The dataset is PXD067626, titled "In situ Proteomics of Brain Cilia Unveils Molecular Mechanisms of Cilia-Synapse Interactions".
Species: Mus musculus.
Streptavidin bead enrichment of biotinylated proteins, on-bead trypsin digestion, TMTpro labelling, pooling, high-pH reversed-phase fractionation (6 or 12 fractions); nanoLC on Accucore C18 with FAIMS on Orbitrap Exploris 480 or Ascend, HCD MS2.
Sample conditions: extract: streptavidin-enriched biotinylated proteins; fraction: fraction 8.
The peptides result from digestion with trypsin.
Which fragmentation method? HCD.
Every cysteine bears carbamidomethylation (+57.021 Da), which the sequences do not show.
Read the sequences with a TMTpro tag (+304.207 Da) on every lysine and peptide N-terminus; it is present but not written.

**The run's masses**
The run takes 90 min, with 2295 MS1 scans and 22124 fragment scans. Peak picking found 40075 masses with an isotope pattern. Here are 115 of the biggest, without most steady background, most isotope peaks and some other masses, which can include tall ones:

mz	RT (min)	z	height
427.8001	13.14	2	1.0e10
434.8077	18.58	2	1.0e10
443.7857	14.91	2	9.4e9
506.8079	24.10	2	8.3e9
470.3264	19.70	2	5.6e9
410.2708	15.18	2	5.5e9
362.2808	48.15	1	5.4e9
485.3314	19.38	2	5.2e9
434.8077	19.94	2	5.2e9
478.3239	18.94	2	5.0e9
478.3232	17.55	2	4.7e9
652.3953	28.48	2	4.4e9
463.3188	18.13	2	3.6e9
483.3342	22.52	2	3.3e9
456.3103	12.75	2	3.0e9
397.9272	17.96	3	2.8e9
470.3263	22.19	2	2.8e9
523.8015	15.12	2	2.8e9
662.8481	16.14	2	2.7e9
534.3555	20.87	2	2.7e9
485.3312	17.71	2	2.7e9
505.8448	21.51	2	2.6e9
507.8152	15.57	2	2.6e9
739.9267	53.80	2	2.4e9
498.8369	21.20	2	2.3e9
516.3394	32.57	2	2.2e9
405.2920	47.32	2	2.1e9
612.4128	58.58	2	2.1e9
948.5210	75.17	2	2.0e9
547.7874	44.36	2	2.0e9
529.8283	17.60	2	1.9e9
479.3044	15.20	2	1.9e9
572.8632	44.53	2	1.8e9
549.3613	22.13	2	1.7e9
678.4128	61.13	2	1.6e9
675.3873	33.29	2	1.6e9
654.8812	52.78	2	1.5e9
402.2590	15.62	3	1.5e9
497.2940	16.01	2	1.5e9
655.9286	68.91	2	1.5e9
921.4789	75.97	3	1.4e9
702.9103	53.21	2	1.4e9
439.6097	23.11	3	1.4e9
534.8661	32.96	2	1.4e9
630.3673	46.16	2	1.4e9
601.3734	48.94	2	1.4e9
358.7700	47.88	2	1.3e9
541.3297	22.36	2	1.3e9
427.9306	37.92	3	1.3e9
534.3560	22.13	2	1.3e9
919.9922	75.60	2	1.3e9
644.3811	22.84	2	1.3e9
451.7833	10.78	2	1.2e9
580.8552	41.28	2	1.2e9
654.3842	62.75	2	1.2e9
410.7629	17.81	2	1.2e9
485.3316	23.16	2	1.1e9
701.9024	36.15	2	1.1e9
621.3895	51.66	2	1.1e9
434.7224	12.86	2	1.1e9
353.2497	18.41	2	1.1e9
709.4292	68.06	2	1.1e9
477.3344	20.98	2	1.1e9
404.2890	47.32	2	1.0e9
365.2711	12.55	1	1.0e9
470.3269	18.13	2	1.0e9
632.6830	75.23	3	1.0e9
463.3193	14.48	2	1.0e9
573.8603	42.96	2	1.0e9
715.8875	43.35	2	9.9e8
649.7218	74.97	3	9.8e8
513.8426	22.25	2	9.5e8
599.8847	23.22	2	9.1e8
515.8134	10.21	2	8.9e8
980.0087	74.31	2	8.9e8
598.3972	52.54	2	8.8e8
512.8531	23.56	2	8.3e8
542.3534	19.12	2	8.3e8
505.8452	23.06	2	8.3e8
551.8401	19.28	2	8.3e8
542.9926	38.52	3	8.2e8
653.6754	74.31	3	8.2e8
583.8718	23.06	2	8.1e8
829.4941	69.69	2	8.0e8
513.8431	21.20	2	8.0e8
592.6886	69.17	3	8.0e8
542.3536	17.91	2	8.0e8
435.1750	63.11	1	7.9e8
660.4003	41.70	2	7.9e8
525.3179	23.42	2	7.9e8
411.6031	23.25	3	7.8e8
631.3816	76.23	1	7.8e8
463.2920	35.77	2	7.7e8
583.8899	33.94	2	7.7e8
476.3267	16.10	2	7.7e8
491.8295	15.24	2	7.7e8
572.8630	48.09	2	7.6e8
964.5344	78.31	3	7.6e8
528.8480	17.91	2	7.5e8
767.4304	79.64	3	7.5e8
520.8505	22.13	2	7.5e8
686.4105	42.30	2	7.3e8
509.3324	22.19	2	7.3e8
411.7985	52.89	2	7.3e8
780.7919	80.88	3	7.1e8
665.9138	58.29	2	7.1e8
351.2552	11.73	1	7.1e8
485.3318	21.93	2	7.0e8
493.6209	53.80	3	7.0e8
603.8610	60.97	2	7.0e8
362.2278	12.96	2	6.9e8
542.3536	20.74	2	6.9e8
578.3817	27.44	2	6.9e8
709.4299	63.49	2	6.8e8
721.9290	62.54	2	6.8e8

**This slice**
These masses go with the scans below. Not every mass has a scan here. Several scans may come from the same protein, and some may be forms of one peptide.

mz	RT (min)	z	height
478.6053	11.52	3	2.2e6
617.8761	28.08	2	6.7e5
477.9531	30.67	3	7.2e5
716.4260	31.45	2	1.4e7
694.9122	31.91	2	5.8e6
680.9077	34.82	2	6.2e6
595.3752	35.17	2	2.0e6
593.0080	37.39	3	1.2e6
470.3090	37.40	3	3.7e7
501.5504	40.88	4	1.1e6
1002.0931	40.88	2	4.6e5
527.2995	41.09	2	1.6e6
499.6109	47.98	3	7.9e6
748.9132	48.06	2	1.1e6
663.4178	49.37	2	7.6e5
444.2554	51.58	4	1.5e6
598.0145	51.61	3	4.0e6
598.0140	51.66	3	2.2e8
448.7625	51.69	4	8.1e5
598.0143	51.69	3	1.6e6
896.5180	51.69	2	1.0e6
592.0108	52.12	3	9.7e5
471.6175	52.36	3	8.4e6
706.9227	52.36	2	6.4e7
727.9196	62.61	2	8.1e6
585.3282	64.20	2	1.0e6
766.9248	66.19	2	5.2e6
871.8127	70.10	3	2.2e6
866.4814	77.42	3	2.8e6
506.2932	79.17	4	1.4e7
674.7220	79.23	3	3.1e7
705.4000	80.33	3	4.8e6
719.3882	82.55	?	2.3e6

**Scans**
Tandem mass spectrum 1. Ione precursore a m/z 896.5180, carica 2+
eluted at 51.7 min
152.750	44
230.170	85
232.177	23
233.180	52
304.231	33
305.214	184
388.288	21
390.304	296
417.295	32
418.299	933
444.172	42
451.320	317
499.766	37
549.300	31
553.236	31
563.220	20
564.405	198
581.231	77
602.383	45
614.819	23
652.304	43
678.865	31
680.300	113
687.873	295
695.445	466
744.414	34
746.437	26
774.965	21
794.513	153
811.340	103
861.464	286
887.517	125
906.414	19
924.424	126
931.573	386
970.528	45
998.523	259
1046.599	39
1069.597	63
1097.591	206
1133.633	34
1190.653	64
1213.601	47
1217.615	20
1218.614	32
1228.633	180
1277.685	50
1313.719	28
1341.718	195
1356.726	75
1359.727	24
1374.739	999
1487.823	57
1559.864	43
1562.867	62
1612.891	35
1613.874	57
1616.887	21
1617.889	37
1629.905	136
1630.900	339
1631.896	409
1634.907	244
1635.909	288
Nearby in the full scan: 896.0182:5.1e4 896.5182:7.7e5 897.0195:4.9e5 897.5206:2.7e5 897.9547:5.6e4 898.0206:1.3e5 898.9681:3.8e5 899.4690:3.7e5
Peak annotations: {"305.214": "whole tag", "390.304": "a1", "418.299": "b1", "444.172": "internal PSGSD", "451.320": "y1", "499.766": "b7²⁺", "549.300": "b8²⁺", "564.405": "y2", "581.231": "internal PSGSDH", "602.383": "b3", "614.819": "b9²⁺", "678.865": "y10-H2O²⁺", "687.873": "y10²⁺", "695.445": "y3", "746.437": "b5", "794.513": "y4", "861.464": "b6", "887.517": "precursor-H2O²⁺", "931.573": "y5", "970.528": "a7", "998.523": "b7", "1046.599": "y6", "1069.597": "a8", "1097.591": "b8", "1133.633": "y7", "1190.653": "y8", "1228.633": "b9", "1277.685": "y9", "1313.719": "a10", "1341.718": "b10", "1356.726": "y10-H2O", "1374.739": "y10"}
Possible identities:
#1 LPSGSDHVMLK - very strong, 99%

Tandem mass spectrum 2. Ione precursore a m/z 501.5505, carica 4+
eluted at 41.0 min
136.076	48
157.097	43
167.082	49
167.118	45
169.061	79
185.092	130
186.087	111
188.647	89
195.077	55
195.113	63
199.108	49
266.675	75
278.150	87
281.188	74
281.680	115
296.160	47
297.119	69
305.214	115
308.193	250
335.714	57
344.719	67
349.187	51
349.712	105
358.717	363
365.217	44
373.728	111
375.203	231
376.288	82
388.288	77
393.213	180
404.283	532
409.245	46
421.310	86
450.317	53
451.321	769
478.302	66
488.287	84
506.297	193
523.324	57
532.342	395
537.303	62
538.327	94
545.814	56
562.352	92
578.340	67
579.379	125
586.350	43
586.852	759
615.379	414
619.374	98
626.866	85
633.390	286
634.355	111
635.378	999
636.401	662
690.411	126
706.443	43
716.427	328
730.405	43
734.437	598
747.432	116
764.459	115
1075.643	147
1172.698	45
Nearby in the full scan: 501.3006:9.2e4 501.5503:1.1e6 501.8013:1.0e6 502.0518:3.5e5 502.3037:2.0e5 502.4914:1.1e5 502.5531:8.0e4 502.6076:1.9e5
Peak annotations: {"167.118": "internal PP-CO", "186.087": "internal QG", "195.113": "internal PP", "199.108": "internal TP", "278.150": "internal TPP-H2O", "281.680": "y2-NH3²⁺", "296.160": "internal TPP", "305.214": "whole tag", "376.288": "a1", "393.213": "internal TPPP", "404.283": "b1", "409.245": "internal PPTI", "451.321": "y1", "506.297": "internal PPPTI", "532.342": "b2", "537.303": "internal PPTIQ", "538.327": "y7²⁺", "562.352": "y2-NH3", "578.340": "y8-NH3²⁺", "579.379": "y2", "586.852": "y8²⁺", "615.379": "b3-H2O", "619.374": "y3-NH3", "626.866": "y9-NH3²⁺", "633.390": "b3", "634.355": "internal PPPTIQ", "635.378": "y9²⁺", "636.401": "y3", "706.443": "a4", "716.427": "b4-H2O", "734.437": "b4", "747.432": "y4-NH3", "764.459": "y4", "1075.643": "y7", "1172.698": "y8"}
Possible identities:
#1 VQTTPPPTIQGQK - very strong, 99%

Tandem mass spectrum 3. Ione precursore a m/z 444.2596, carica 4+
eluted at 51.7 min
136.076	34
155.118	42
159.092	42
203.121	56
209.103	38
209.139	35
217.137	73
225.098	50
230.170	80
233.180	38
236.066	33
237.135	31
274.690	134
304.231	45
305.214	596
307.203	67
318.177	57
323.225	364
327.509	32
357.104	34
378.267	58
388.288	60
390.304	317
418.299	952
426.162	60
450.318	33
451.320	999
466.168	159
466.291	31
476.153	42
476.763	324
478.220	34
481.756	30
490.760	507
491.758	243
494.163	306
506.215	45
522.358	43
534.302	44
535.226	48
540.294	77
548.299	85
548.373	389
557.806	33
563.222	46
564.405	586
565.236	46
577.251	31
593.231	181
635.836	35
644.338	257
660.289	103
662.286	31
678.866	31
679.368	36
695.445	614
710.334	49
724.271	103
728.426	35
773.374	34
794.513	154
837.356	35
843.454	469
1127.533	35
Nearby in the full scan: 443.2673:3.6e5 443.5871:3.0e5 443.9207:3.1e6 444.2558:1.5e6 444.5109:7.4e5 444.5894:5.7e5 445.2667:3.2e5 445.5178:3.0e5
Peak annotations: {"209.139": "internal HV-CO", "237.135": "internal HV", "305.214": "whole tag", "390.304": "a1", "418.299": "b1", "426.162": "internal PS(-h2o)GSD", "451.320": "y1", "466.291": "y5²⁺", "481.756": "b7-H2O²⁺", "490.760": "b7²⁺", "540.294": "b8²⁺", "563.222": "internal PS(-h2o)GSDH", "564.405": "y2", "678.866": "y10²⁺", "679.368": "y10²⁺ isotope", "695.445": "y3", "728.426": "b5", "794.513": "y4", "843.454": "b6"}
Possible identities:
#1 LPS(-h2o)GSDHVMLK - weak, 40%
#2 LPSGS(-h2o)DHVMLK - very weak, 30%
#3 LPSGSD(-h2o)HVMLK - very weak, 15%
The fragments leave the site open.

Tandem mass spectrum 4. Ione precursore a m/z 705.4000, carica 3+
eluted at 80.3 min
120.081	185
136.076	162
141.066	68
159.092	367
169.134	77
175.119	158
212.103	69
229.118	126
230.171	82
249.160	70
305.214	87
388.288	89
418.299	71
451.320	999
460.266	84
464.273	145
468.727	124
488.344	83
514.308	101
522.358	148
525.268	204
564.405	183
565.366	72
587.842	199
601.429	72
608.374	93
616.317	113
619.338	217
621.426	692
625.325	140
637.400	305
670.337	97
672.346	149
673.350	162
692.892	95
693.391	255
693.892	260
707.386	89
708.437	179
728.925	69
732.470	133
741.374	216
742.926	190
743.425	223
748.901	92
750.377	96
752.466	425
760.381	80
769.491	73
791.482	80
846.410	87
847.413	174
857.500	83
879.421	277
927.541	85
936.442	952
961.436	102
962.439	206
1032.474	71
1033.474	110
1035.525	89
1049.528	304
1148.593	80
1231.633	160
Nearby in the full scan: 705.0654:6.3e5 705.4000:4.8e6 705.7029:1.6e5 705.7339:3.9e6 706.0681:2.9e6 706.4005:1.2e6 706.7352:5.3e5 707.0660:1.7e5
Peak annotations: {"305.214": "whole tag", "451.320": "y1", "564.405": "y2", "619.338": "b3", "621.426": "y3", "750.377": "b4", "752.466": "y4", "879.421": "b5", "936.442": "b6", "1049.528": "b7", "1148.593": "b8", "1231.633": "b9-H2O"}
Possible identities:
#1 EANMEGIVTIMGLK - very strong, 99%

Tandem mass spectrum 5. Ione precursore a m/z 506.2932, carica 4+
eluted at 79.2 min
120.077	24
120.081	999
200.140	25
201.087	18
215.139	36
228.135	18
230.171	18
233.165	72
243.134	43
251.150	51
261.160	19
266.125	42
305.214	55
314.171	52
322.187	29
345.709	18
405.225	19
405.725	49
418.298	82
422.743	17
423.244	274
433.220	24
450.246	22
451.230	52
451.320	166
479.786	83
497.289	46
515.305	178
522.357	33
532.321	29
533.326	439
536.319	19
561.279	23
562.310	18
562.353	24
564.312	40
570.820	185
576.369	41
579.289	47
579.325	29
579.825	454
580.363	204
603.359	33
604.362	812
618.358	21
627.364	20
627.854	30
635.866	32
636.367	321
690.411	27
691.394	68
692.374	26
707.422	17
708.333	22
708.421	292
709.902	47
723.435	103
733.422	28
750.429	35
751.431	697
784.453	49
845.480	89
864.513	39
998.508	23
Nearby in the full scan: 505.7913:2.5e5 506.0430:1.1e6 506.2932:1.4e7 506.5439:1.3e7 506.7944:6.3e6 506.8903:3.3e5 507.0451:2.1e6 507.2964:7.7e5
Peak annotations: {"120.081": "immonium F", "201.087": "internal EA", "215.139": "internal IE-CO", "233.165": "internal FI-CO", "243.134": "internal IE", "251.150": "internal LH", "261.160": "internal FI", "266.125": "internal HQ", "305.214": "whole tag", "314.171": "internal IEA", "322.187": "internal ALH", "345.709": "y3-H2O²⁺", "418.298": "b1", "423.244": "y4²⁺", "450.246": "internal ALHQ", "451.230": "internal EALH", "451.320": "y1", "479.786": "y5²⁺", "515.305": "y6²⁺", "533.326": "b2", "562.353": "y2-H2O", "570.820": "y7-H2O²⁺", "576.369": "a3", "579.825": "y7²⁺", "580.363": "y2", "604.362": "b3", "627.364": "y8-H2O²⁺", "627.854": "y8-NH3²⁺", "636.367": "y8²⁺", "690.411": "y3-H2O", "691.394": "y3-NH3", "708.421": "y3", "709.902": "y9²⁺", "723.435": "a4", "733.422": "b4-H2O", "751.431": "b4", "845.480": "y4", "864.513": "b5"}
Possible identities:
#1 LDAFIEALHQEK - very strong, 99%

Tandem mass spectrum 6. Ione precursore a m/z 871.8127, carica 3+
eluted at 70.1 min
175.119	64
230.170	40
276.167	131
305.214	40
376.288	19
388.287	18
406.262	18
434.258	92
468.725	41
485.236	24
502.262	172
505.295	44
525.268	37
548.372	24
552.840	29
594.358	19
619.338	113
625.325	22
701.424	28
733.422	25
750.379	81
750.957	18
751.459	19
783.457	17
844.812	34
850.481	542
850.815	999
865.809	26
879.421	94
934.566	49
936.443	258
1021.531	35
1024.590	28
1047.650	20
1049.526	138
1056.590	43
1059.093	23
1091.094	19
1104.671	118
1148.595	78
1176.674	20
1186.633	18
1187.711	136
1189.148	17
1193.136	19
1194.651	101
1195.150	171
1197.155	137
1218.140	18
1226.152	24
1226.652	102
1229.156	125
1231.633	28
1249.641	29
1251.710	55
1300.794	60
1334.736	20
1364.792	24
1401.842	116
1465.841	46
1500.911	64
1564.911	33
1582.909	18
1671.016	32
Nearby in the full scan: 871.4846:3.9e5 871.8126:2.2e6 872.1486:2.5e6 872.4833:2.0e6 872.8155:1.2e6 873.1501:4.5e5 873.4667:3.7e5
Against scan 4, the neutral mass is about 499.24 Da heavier. Recurring here: that scan's b3, b4, b5, b6, b7 and b8. Shifted by that mass: that scan's y4 to 1251.710 (y8 here).
Peak annotations: {"175.119": "y1", "276.167": "y2", "305.214": "whole tag", "406.262": "a1", "434.258": "b1", "485.236": "y4-NH3", "502.262": "y4", "505.295": "b2", "552.840": "y7²⁺", "619.338": "b3", "701.424": "y10-CH4SO²⁺", "733.422": "y10²⁺", "750.379": "b4", "850.481": "precursor-CH4SO³⁺", "850.815": "precursor-CH4SO³⁺ isotope", "865.809": "precursor-H2O³⁺", "879.421": "b5", "934.566": "y5", "936.443": "b6", "1021.531": "a7", "1047.650": "y6", "1049.526": "b7", "1056.590": "b14²⁺", "1104.671": "y7", "1148.595": "b8", "1187.711": "y8-CH4SO", "1231.633": "b9-H2O", "1249.641": "b9", "1251.710": "y8", "1300.794": "y9-CH4SO", "1364.792": "y9", "1401.842": "y10-CH4SO", "1465.841": "y10", "1500.911": "y11-CH4SO", "1564.911": "y11", "1671.016": "y13-CH4SO"}
Possible identities:
#1 EANMEGIVTIM(ox)GLKPETR - very strong, 99%

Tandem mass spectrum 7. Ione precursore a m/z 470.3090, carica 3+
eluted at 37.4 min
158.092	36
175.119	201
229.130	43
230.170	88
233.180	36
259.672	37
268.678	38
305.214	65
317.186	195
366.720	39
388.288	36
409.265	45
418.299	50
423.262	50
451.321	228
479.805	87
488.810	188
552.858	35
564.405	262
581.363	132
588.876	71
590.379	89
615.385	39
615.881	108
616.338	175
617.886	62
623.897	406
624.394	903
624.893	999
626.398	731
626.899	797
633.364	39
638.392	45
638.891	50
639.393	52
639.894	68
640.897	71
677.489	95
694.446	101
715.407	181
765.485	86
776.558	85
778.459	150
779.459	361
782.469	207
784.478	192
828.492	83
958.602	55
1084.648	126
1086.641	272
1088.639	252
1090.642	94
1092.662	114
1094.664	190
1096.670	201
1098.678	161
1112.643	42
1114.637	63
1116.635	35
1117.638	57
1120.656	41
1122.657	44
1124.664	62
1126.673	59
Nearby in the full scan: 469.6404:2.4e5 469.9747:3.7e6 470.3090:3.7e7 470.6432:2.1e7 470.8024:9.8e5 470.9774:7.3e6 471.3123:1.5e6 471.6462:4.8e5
Peak annotations: {"259.672": "b2²⁺", "305.214": "whole tag", "317.186": "b3²⁺", "366.720": "b4²⁺", "423.262": "b5²⁺", "451.321": "y1", "479.805": "b6²⁺", "564.405": "y2", "616.338": "b3-NH3", "633.364": "b3", "677.489": "y3", "715.407": "b4-NH3", "776.558": "y4", "828.492": "b5-NH3", "958.602": "b6"}
Possible identities:
#1 GRDVILK - strong, 95%

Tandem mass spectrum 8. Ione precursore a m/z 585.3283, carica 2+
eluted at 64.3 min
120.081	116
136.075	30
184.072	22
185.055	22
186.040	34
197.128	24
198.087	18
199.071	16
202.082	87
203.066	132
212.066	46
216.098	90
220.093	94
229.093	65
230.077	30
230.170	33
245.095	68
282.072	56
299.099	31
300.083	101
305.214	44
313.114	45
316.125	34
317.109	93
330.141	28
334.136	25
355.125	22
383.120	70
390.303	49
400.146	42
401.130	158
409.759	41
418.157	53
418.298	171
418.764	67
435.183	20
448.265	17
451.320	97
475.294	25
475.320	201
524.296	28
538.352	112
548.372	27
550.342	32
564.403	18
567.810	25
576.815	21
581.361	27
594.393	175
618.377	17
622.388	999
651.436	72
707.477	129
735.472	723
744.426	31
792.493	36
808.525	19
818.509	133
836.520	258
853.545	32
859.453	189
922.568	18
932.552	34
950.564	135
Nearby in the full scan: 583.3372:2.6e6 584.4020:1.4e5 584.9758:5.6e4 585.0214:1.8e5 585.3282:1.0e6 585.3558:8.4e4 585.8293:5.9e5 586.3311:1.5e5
Peak annotations: {"120.081": "immonium F", "198.087": "internal TGG-H2O", "202.082": "y3-H2O", "216.098": "internal TGG", "220.093": "y3", "305.214": "whole tag", "316.125": "y5-H2O", "334.136": "y5", "435.183": "y6", "475.320": "b2", "576.815": "precursor-NH3²⁺", "594.393": "a3", "622.388": "b3", "707.477": "a4", "735.472": "b4", "808.525": "a5", "818.509": "b5-H2O", "836.520": "b5", "922.568": "a7", "932.552": "b7-H2O", "950.564": "b7"}
Possible identities:
#1 VAFITGGGSG - very strong, 99%

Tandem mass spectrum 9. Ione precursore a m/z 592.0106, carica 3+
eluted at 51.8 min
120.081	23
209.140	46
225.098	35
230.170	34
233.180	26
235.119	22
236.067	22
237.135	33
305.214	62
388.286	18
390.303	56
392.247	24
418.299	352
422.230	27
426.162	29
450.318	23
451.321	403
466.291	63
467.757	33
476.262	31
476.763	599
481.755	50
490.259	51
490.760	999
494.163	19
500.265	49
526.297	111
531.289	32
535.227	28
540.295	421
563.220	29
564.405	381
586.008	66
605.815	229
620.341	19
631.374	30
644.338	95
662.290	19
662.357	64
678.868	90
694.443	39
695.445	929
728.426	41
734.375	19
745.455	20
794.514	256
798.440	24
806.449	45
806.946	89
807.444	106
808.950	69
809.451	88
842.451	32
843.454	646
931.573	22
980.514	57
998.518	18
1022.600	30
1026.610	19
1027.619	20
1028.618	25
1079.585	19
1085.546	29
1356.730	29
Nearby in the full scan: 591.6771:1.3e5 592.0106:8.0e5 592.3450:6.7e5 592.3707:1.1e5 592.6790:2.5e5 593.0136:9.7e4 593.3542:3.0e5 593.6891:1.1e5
Peak annotations: {"209.140": "internal HV-CO", "237.135": "internal HV", "305.214": "whole tag", "390.303": "a1", "418.299": "b1", "426.162": "internal PS(-h2o)GSD", "451.321": "y1", "466.291": "y5²⁺", "481.755": "b7-H2O²⁺", "490.760": "b7²⁺", "531.289": "b8-H2O²⁺", "540.295": "b8²⁺", "563.220": "internal PS(-h2o)GSDH", "564.405": "y2", "586.008": "precursor-H2O³⁺", "605.815": "b9²⁺", "662.357": "b10²⁺", "678.868": "y10²⁺", "695.445": "y3", "728.426": "b5", "794.514": "y4", "843.454": "b6", "931.573": "y5", "980.514": "b7", "1079.585": "b8", "1356.730": "y10"}
Possible identities:
#1 LPS(-h2o)GSDHVMLK - weak, 40%
#2 LPSGS(-h2o)DHVMLK - very weak, 35%
#3 LPSGSD(-h2o)HVMLK - very weak, 15%
The fragments leave the site open.

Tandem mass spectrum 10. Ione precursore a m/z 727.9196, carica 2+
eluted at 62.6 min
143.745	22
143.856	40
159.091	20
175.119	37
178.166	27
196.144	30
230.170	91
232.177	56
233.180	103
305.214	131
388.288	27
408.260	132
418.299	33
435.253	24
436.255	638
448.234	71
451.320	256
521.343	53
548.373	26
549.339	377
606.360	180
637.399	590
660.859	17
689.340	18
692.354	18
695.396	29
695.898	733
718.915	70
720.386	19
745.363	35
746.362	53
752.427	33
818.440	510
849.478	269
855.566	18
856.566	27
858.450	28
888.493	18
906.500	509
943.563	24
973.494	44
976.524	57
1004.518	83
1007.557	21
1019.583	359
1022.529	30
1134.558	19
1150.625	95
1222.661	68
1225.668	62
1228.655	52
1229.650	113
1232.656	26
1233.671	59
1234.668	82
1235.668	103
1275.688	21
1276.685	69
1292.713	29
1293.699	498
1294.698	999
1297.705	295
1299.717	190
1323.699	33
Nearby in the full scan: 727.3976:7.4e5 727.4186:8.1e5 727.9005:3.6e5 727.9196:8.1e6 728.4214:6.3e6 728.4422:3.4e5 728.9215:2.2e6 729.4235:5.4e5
Peak annotations: {"159.091": "immonium W", "305.214": "whole tag", "408.260": "a1", "436.255": "b1", "451.320": "y1", "521.343": "a2", "549.339": "b2", "606.360": "b3", "637.399": "y2", "718.915": "precursor-H2O²⁺", "752.427": "y3", "818.440": "b5", "849.478": "y4", "888.493": "y5-H2O", "906.500": "y5", "976.524": "a6", "1004.518": "b6", "1019.583": "y6"}
Possible identities:
#1 MIGPDWK - very strong, 99%

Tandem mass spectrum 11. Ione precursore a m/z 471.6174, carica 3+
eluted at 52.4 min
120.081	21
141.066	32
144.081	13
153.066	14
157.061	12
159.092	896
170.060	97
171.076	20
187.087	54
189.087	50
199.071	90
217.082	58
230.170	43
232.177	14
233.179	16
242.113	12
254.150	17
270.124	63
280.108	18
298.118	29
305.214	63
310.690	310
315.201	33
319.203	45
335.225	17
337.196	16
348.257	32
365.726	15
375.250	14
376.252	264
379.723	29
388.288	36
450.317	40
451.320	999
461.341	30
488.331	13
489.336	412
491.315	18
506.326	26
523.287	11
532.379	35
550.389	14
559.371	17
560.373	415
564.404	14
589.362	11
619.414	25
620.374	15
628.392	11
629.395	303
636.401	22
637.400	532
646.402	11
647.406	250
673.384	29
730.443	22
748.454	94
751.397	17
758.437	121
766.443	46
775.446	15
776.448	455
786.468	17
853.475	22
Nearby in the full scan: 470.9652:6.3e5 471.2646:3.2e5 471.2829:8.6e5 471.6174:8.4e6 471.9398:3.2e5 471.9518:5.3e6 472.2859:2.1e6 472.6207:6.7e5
Peak annotations: {"159.092": "immonium W", "189.087": "internal SE-CO", "199.071": "internal SE-H2O", "217.082": "internal SE", "305.214": "whole tag", "310.690": "y2-NH3²⁺", "319.203": "y2²⁺", "348.257": "a1", "376.252": "b1", "451.320": "y1", "461.341": "a2", "489.336": "b2", "532.379": "a3", "560.373": "b3", "619.414": "a4", "620.374": "y2-NH3", "629.395": "b4-H2O", "637.400": "y2", "647.406": "b4", "748.454": "a5", "758.437": "b5-H2O", "766.443": "y3", "776.448": "b5", "853.475": "y4"}
Possible identities:
#1 ALASEWK - very strong, 99%

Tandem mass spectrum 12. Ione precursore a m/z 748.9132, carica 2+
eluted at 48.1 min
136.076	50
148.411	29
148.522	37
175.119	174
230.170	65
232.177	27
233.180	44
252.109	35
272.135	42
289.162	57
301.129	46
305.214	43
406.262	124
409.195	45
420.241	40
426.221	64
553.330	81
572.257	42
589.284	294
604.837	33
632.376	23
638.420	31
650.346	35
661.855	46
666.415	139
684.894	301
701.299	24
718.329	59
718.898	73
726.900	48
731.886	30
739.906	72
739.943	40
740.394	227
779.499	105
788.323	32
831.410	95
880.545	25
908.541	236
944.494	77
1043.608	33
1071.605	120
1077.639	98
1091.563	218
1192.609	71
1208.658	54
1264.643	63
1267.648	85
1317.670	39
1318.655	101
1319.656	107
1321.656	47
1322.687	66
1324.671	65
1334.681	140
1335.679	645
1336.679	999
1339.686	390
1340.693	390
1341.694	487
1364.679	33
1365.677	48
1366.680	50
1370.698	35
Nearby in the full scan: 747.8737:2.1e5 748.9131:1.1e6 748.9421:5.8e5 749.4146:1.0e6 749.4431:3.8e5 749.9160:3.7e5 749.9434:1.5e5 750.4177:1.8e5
Peak annotations: {"136.076": "immonium Y", "175.119": "y1", "272.135": "y2-NH3", "289.162": "y2", "305.214": "whole tag", "406.262": "b1", "409.195": "y3-NH3", "426.221": "y3", "553.330": "b2", "572.257": "y4-NH3", "589.284": "y4", "604.837": "b7²⁺", "638.420": "a3", "661.855": "b8²⁺", "666.415": "b3", "701.299": "y5-NH3", "718.329": "y5", "739.906": "precursor-H2O²⁺", "740.394": "precursor-NH3²⁺", "779.499": "b4", "831.410": "y6", "880.545": "a5", "908.541": "b5", "944.494": "y7", "1043.608": "a6", "1071.605": "b6", "1091.563": "y8", "1208.658": "b7"}
Possible identities:
#1 TFLLEYHNR - very strong, 99%

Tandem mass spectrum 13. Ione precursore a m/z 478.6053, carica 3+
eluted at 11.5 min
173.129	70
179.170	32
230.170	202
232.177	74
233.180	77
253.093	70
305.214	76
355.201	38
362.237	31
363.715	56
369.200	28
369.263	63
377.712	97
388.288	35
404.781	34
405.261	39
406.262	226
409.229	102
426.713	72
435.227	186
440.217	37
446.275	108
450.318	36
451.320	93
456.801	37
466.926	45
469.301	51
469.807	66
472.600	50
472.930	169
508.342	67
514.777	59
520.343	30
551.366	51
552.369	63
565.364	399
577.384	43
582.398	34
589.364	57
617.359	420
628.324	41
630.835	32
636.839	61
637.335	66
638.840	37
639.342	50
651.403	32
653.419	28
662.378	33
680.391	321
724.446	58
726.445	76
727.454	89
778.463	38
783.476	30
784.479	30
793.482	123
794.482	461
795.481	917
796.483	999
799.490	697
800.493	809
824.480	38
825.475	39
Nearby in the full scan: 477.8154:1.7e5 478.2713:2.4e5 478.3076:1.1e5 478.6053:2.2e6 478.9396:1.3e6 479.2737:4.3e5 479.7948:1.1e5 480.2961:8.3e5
Peak annotations: {"305.214": "whole tag", "369.200": "b4-NH3²⁺", "377.712": "b4²⁺", "406.262": "b1", "409.229": "y5²⁺", "426.713": "b5-NH3²⁺", "435.227": "b5²⁺", "451.320": "y1", "472.600": "precursor-H2O³⁺", "472.930": "precursor-NH3³⁺", "508.342": "y2", "514.777": "y7²⁺", "565.364": "y3", "589.364": "a3", "617.359": "b3", "662.378": "y4-H2O", "680.391": "y4"}
Possible identities:
#1 TPNHDGGK - very strong, 99%

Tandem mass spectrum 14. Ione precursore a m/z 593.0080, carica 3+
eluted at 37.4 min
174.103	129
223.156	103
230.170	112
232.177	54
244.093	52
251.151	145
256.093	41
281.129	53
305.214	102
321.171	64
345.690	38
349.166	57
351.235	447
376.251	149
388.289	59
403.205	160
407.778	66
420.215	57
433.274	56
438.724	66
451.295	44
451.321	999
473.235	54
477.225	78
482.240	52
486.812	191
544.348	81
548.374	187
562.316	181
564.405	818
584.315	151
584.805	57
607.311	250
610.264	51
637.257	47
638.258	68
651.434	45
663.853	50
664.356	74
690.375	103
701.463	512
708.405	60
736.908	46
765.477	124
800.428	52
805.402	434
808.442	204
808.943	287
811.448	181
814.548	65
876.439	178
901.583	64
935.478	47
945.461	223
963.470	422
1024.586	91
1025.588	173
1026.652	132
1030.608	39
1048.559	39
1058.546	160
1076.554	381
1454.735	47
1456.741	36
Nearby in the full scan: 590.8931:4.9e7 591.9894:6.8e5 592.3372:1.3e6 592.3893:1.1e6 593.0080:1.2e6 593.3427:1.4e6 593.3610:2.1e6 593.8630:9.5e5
Peak annotations: {"223.156": "internal IH-CO", "244.093": "internal QD", "251.151": "internal IH", "305.214": "whole tag", "351.235": "y3²⁺", "376.251": "b1", "407.778": "y4²⁺", "433.274": "b2", "451.295": "y5²⁺", "451.321": "y1", "486.812": "y6²⁺", "562.316": "b3", "564.405": "y2", "607.311": "b9²⁺", "663.853": "b10²⁺", "664.356": "b10²⁺ isotope", "690.375": "b4", "701.463": "y3", "805.402": "b5", "814.548": "y4", "876.439": "b6", "901.583": "y5", "935.478": "a7", "945.461": "b7-H2O", "963.470": "b7", "1048.559": "a8", "1058.546": "b8-H2O", "1076.554": "b8"}
Possible identities:
#1 AGEQDASIHLK - very strong, 99%

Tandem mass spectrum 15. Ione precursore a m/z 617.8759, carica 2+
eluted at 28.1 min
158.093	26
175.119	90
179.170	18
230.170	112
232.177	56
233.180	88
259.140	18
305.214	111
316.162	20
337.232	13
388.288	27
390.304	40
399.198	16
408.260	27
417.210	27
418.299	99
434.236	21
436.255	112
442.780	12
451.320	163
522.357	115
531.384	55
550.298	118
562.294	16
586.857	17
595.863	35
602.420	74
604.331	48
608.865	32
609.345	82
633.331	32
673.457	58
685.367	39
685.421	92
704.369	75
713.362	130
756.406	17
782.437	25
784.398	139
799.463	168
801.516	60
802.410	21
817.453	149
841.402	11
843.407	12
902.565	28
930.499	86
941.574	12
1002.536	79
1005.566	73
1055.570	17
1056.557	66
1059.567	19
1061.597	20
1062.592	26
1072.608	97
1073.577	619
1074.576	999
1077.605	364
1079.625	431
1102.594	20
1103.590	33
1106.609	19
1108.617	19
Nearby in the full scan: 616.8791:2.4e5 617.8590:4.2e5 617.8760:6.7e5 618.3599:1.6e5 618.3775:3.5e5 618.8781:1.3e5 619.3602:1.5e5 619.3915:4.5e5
Peak annotations: {"158.093": "y1-NH3", "175.119": "y1", "259.140": "y2-NH3", "305.214": "whole tag", "316.162": "y3-NH3", "390.304": "a1", "417.210": "y4-NH3", "418.299": "b1", "434.236": "y4", "531.384": "b2", "562.294": "y5", "602.420": "b3", "608.865": "precursor-H2O²⁺", "633.331": "y6", "673.457": "b4", "704.369": "y7", "801.516": "b5", "817.453": "y8", "902.565": "b6", "941.574": "b7-H2O"}
Possible identities:
#1 LIAAQTGTR - very strong, 99%

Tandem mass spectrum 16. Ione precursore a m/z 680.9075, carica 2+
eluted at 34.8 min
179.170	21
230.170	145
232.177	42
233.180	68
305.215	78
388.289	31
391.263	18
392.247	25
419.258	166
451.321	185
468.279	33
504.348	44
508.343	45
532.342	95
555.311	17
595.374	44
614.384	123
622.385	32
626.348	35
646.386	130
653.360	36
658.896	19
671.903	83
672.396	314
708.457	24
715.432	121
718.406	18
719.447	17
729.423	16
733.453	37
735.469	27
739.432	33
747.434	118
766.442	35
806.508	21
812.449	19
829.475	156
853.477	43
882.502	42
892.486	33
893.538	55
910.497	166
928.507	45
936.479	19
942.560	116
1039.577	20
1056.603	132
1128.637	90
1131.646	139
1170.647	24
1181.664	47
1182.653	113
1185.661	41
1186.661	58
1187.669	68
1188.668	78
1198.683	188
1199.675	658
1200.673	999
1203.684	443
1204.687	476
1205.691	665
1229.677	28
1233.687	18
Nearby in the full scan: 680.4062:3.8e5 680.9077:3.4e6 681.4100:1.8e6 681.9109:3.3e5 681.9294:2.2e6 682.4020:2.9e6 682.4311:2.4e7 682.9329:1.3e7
Peak annotations: {"305.215": "whole tag", "392.247": "b1", "451.321": "y1", "508.343": "y2", "555.311": "b2", "622.385": "y3", "626.348": "b3", "671.903": "precursor-H2O²⁺", "672.396": "precursor-NH3²⁺", "735.469": "y4", "739.432": "b4", "806.508": "y5", "853.477": "b5", "882.502": "a6", "892.486": "b6-H2O", "910.497": "b6"}
Possible identities:
#1 SYALNGK - moderate, 80%

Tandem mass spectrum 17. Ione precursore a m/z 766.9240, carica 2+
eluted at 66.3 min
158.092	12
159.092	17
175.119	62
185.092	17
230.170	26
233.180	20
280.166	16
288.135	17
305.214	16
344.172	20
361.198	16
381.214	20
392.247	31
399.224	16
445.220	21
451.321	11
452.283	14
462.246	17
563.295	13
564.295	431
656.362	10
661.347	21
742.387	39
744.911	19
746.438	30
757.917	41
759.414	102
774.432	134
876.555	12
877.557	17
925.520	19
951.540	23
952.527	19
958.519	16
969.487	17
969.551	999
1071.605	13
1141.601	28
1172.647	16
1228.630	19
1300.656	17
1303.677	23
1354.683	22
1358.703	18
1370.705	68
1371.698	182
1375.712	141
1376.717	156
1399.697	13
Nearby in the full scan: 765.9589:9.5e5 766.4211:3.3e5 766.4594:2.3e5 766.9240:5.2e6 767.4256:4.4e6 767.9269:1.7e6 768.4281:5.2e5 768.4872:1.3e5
Peak annotations: {"158.092": "y1-NH3", "159.092": "immonium W", "175.119": "y1", "185.092": "internal PS", "288.135": "internal TW", "305.214": "whole tag", "344.172": "y2-NH3", "361.198": "y2", "392.247": "b1", "399.224": "internal PSIT", "445.220": "y3-NH3", "462.246": "y3", "564.295": "b3", "661.347": "b4", "742.387": "y6-NH3", "746.438": "a5", "757.917": "precursor-H2O²⁺", "759.414": "y6", "774.432": "b5", "951.540": "y8-H2O", "952.527": "y8-NH3", "958.519": "b7", "969.551": "y8", "1071.605": "b8", "1141.601": "y10", "1172.647": "b9"}
Possible identities:
#1 SGDPIPSITWR - very strong, 99%

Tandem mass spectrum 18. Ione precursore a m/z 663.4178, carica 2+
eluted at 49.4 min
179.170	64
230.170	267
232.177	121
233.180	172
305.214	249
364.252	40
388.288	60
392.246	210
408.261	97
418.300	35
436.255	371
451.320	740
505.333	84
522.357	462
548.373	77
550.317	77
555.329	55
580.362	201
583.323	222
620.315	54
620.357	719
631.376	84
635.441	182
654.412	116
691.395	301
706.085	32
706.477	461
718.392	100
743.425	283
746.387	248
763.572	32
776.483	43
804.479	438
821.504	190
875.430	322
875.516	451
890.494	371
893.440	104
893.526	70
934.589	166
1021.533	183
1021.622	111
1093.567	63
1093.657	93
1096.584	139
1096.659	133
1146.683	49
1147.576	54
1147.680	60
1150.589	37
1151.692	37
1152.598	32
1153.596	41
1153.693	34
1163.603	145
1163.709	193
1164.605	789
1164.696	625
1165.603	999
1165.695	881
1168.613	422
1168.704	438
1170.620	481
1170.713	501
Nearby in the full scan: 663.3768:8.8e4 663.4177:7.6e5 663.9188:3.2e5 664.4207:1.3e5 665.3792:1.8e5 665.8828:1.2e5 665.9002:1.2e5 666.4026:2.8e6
Peak annotations: {"305.214": "whole tag", "364.252": "a1", "392.246": "b1", "451.320": "y1", "505.333": "b2", "522.357": "y2", "620.357": "b3", "635.441": "y3", "654.412": "precursor-H2O²⁺", "691.395": "b4", "706.477": "y4", "776.483": "a5", "804.479": "b5", "821.504": "y5", "875.516": "b6", "934.589": "y6"}
Possible identities:
#1 SLDALAK - very strong, 99%

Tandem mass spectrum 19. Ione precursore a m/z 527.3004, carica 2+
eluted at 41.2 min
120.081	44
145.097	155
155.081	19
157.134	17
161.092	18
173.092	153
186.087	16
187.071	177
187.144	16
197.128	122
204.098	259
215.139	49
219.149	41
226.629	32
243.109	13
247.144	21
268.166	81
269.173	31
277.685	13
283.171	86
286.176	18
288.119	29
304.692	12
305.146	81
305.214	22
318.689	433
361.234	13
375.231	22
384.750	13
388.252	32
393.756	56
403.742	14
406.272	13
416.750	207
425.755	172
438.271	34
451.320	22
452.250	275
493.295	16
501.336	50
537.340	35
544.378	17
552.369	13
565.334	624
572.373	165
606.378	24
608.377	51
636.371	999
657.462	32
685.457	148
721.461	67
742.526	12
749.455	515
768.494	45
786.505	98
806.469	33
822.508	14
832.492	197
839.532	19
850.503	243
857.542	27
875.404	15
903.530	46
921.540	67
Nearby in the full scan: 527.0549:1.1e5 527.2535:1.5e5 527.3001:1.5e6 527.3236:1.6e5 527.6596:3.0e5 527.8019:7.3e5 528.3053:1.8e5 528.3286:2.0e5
Peak annotations: {"145.097": "internal TA-CO", "155.081": "internal TA-H2O", "173.092": "internal TA", "186.087": "y2-H2O", "187.071": "y2-NH3", "187.144": "internal IT-CO", "197.128": "internal IT-H2O", "204.098": "y2", "215.139": "internal IT", "268.166": "internal AIT-H2O", "286.176": "internal AIT", "288.119": "y3-NH3", "305.146": "y3", "305.214": "whole tag", "452.250": "b1", "501.336": "b2-CH4SO", "537.340": "a2", "565.334": "b2", "572.373": "b3-CH4SO", "608.377": "a3", "636.371": "b3", "685.457": "b4-CH4SO", "721.461": "a4", "749.455": "b4", "786.505": "b5-CH4SO", "822.508": "a5", "832.492": "b5-H2O", "850.503": "b5", "857.542": "b6-CH4SO", "903.530": "b6-H2O", "921.540": "b6"}
Possible identities:
#1 M(ox)LAITAN - very strong, 99%

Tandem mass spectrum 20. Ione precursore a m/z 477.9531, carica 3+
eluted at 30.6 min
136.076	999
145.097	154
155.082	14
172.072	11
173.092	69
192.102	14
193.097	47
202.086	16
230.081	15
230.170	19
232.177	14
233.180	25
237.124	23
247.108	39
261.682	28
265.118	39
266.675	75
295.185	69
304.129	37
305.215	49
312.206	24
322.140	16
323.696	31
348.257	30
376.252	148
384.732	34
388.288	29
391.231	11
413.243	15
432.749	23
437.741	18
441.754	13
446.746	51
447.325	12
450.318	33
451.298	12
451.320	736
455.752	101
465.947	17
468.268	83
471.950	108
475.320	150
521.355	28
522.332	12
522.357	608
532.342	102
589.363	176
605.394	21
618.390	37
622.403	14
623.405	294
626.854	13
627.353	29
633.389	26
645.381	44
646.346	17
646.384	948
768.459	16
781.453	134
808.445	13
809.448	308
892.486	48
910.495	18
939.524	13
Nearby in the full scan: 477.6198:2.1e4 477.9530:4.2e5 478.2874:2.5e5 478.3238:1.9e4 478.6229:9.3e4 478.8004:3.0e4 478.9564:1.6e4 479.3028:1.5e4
Peak annotations: {"136.076": "immonium Y", "145.097": "internal TA-CO", "155.082": "internal TA-H2O", "172.072": "internal GGG", "173.092": "internal TA", "237.124": "internal YT-CO", "247.108": "internal YT-H2O", "261.682": "y2²⁺", "265.118": "internal YT", "304.129": "internal GYT-H2O", "305.215": "whole tag", "312.206": "y3²⁺", "322.140": "internal GYT", "348.257": "a1", "376.252": "b1", "384.732": "y4-H2O²⁺", "413.243": "y5-H2O²⁺", "441.754": "y6-H2O²⁺", "447.325": "a2", "451.320": "y1", "471.950": "precursor-H2O³⁺", "475.320": "b2", "522.357": "y2", "532.342": "b3", "589.363": "b4", "605.394": "y3-H2O", "618.390": "a5", "623.405": "y3", "646.384": "b5", "768.459": "y4-H2O", "781.453": "a6", "809.448": "b6", "892.486": "b7-H2O", "910.495": "b7", "939.524": "y7-H2O"}
Possible identities:
#1 AVGGGYTAK - very strong, 99%

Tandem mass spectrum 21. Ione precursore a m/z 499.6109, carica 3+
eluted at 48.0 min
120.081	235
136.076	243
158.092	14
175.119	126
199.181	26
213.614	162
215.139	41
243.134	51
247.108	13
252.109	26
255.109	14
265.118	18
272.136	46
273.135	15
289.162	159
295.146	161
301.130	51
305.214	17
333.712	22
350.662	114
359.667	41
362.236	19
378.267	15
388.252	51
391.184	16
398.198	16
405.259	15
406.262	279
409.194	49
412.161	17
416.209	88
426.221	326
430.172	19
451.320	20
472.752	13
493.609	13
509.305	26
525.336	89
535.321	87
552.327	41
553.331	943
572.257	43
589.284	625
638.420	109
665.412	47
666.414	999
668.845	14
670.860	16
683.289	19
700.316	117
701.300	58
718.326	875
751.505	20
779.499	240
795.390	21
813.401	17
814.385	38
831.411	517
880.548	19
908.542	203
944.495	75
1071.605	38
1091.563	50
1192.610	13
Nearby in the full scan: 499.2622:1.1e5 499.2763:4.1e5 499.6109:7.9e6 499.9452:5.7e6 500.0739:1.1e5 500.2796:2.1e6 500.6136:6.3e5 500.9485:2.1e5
The same neutral mass as scan 12, at another charge and at about the same time. The peaks in common include that scan's y1, y2, y3, y4, y5, y6, y7 and y8.
Peak annotations: {"120.081": "immonium F", "136.076": "immonium Y", "158.092": "y1-NH3", "175.119": "y1", "213.614": "y3²⁺", "215.139": "internal LE-CO", "243.134": "internal LE", "252.109": "internal HN", "272.136": "y2-NH3", "273.135": "internal YH-CO", "289.162": "y2", "295.146": "y4²⁺", "301.130": "internal YH", "305.214": "whole tag", "350.662": "y5-H2O²⁺", "359.667": "y5²⁺", "378.267": "a1", "406.262": "b1", "409.194": "y3-NH3", "412.161": "internal EYH-H2O", "416.209": "y6²⁺", "426.221": "y3", "430.172": "internal EYH", "472.752": "y7²⁺", "493.609": "precursor-H2O³⁺", "525.336": "a2", "535.321": "b2-H2O", "553.331": "b2", "572.257": "y4-NH3", "589.284": "y4", "638.420": "a3", "666.414": "b3", "700.316": "y5-H2O", "701.300": "y5-NH3", "718.326": "y5", "751.505": "a4", "779.499": "b4", "813.401": "y6-H2O", "814.385": "y6-NH3", "831.411": "y6", "880.548": "a5", "908.542": "b5", "944.495": "y7", "1071.605": "b6", "1091.563": "y8"}
Possible identities:
#1 TFLLEYHNR - very strong, 99%

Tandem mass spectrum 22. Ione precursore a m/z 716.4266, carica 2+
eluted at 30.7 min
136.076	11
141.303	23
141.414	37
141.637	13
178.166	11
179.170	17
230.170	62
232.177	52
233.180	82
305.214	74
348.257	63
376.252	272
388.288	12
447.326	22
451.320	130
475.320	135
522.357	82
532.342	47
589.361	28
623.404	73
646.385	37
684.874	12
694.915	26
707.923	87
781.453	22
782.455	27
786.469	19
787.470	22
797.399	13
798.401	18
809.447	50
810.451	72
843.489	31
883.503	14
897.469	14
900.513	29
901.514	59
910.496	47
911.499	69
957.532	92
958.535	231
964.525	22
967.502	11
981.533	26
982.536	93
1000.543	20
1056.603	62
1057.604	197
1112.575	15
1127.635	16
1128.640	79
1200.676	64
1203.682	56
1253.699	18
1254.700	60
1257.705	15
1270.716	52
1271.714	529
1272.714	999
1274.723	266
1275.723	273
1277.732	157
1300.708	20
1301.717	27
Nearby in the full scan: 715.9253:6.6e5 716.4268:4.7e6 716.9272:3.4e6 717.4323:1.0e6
Same neutral mass as scan 20, at another charge and at about the same time. The peaks in common include that scan's b3, b4, b5, b6, b7, y1, y2 and y3.
Peak annotations: {"136.076": "immonium Y", "305.214": "whole tag", "348.257": "a1", "376.252": "b1", "447.326": "a2", "451.320": "y1", "475.320": "b2", "522.357": "y2", "532.342": "b3", "589.361": "b4", "623.404": "y3", "646.385": "b5", "781.453": "a6", "786.469": "y4", "809.447": "b6", "843.489": "y5", "900.513": "y6", "910.496": "b7", "957.532": "y7", "981.533": "b8", "1056.603": "y8"}
Possible identities:
#1 AVGGGYTAK - very strong, 99%

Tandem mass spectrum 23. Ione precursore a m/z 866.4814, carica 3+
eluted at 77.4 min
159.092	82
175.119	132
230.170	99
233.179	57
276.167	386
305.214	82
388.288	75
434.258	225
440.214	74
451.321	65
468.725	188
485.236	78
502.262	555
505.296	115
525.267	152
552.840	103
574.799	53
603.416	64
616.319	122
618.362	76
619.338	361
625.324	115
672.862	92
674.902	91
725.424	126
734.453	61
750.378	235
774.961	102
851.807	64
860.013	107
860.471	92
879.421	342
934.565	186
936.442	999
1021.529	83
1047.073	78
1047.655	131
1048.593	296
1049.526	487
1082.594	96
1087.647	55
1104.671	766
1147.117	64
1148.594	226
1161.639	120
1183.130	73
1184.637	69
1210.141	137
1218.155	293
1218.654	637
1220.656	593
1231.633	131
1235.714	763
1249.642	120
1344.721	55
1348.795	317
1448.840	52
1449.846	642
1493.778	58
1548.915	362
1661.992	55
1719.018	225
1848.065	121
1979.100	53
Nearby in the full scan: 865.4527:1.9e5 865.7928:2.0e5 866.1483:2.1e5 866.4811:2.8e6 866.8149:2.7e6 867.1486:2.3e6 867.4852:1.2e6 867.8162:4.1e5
Compared with scan 6, this peptide measures about 15.99 Da lighter. Shared peaks include scan 6's b9, y1, y2, y4, y5, y6, y7 and y7²⁺. Shifted by that mass, divided by the ion's charge: scan 6's b14²⁺ to 1048.593, y8 to 1235.714, y9 to 1348.795, y10 to 1449.846, y10²⁺ to 725.424.
Peak annotations: {"175.119": "y1", "276.167": "y2", "305.214": "whole tag", "434.258": "b1", "485.236": "y4-NH3", "502.262": "y4", "505.296": "b2", "552.840": "y7²⁺", "603.416": "internal GLK", "618.362": "y8²⁺", "619.338": "b3", "674.902": "y9²⁺", "725.424": "y10²⁺", "734.453": "internal MGLK", "750.378": "b4", "774.961": "y11²⁺", "860.013": "y13²⁺", "860.471": "precursor-H2O³⁺", "879.421": "b5", "934.565": "y5", "936.442": "b6", "1021.529": "a7", "1047.073": "y16²⁺", "1047.655": "y6", "1048.593": "b14²⁺", "1049.526": "b7", "1082.594": "y17²⁺", "1087.647": "y7-NH3", "1104.671": "y7", "1148.594": "b8", "1161.639": "b16²⁺", "1231.633": "b9-H2O", "1235.714": "y8", "1249.642": "b9", "1344.721": "b10-H2O", "1348.795": "y9", "1449.846": "y10", "1493.778": "b11", "1548.915": "y11", "1661.992": "y12", "1719.018": "y13", "1848.065": "y14", "1979.100": "y15"}
Possible identities:
#1 EANMEGIVTIMGLKPETR - very strong, 99%

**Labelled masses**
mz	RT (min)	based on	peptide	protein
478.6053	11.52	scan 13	TPNHDGGK	Ncam1
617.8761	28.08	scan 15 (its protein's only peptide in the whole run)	LIAAQTGTR	Ubl5 (rests on one peptide)
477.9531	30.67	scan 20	AVGGGYTAK	Opa1
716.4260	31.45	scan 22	AVGGGYTAK	Opa1
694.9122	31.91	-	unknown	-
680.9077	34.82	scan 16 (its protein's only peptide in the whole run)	SYALNGK (uncertain)	Rmdn3, if the peptide is right (rests on one peptide)
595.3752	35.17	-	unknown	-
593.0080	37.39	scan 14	AGEQDASIHLK	Ncam1
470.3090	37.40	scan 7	GRDVILK	Ncam1
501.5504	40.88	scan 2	VQTTPPPTIQGQK	Aak1
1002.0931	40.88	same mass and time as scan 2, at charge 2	VQTTPPPTIQGQK	Aak1
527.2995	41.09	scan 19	M(ox)LAITAN	Opa1
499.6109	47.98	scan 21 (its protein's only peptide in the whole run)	TFLLEYHNR	Snx6 (rests on one peptide)
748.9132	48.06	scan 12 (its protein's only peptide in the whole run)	TFLLEYHNR	Snx6 (rests on one peptide)
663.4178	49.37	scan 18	SLDALAK	Cct6a
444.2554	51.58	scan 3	LPS(-h2o)GSDHVMLK (site uncertain)	Ncam1
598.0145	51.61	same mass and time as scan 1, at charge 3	LPSGSDHVMLK	Ncam1
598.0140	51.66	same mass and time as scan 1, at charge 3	LPSGSDHVMLK	Ncam1
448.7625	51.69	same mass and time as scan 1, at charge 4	LPSGSDHVMLK	Ncam1
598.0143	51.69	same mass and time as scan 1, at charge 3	LPSGSDHVMLK	Ncam1
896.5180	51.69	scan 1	LPSGSDHVMLK	Ncam1
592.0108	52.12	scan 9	LPS(-h2o)GSDHVMLK (site uncertain)	Ncam1
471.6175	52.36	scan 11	ALASEWK	Ncam1
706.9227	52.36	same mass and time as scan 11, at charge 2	ALASEWK	Ncam1
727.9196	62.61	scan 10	MIGPDWK	Opa1
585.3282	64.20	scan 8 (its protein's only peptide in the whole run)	VAFITGGGSG	Decr2 (rests on one peptide)
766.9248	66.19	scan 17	SGDPIPSITWR	Ncam1
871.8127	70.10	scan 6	EANMEGIVTIM(ox)GLKPETR	Ncam1
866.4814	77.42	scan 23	EANMEGIVTIMGLKPETR	Ncam1
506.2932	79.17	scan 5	LDAFIEALHQEK	Opa1
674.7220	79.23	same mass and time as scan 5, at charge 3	LDAFIEALHQEK	Opa1
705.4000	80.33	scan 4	EANMEGIVTIMGLK	Ncam1
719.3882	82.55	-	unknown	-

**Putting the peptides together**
- Scans 1, 3, 4, 6, 7, 9, 11, 13, 14, 17 and 23: 8 peptides of Neural cell adhesion molecule 1 (Ncam1, P13595). These scans cover residues 155-161, 294-304, 333-343, 555-572, 641-647, 652-662 and 788-795 of its 1115 residues.
- Scans 5, 10, 19, 20 and 22: 4 peptides of Dynamin-like GTPase OPA1, mitochondrial (Opa1, P58281). These scans cover residues 108-116, 766-772, 886-892 and 949-960 of its 960 residues.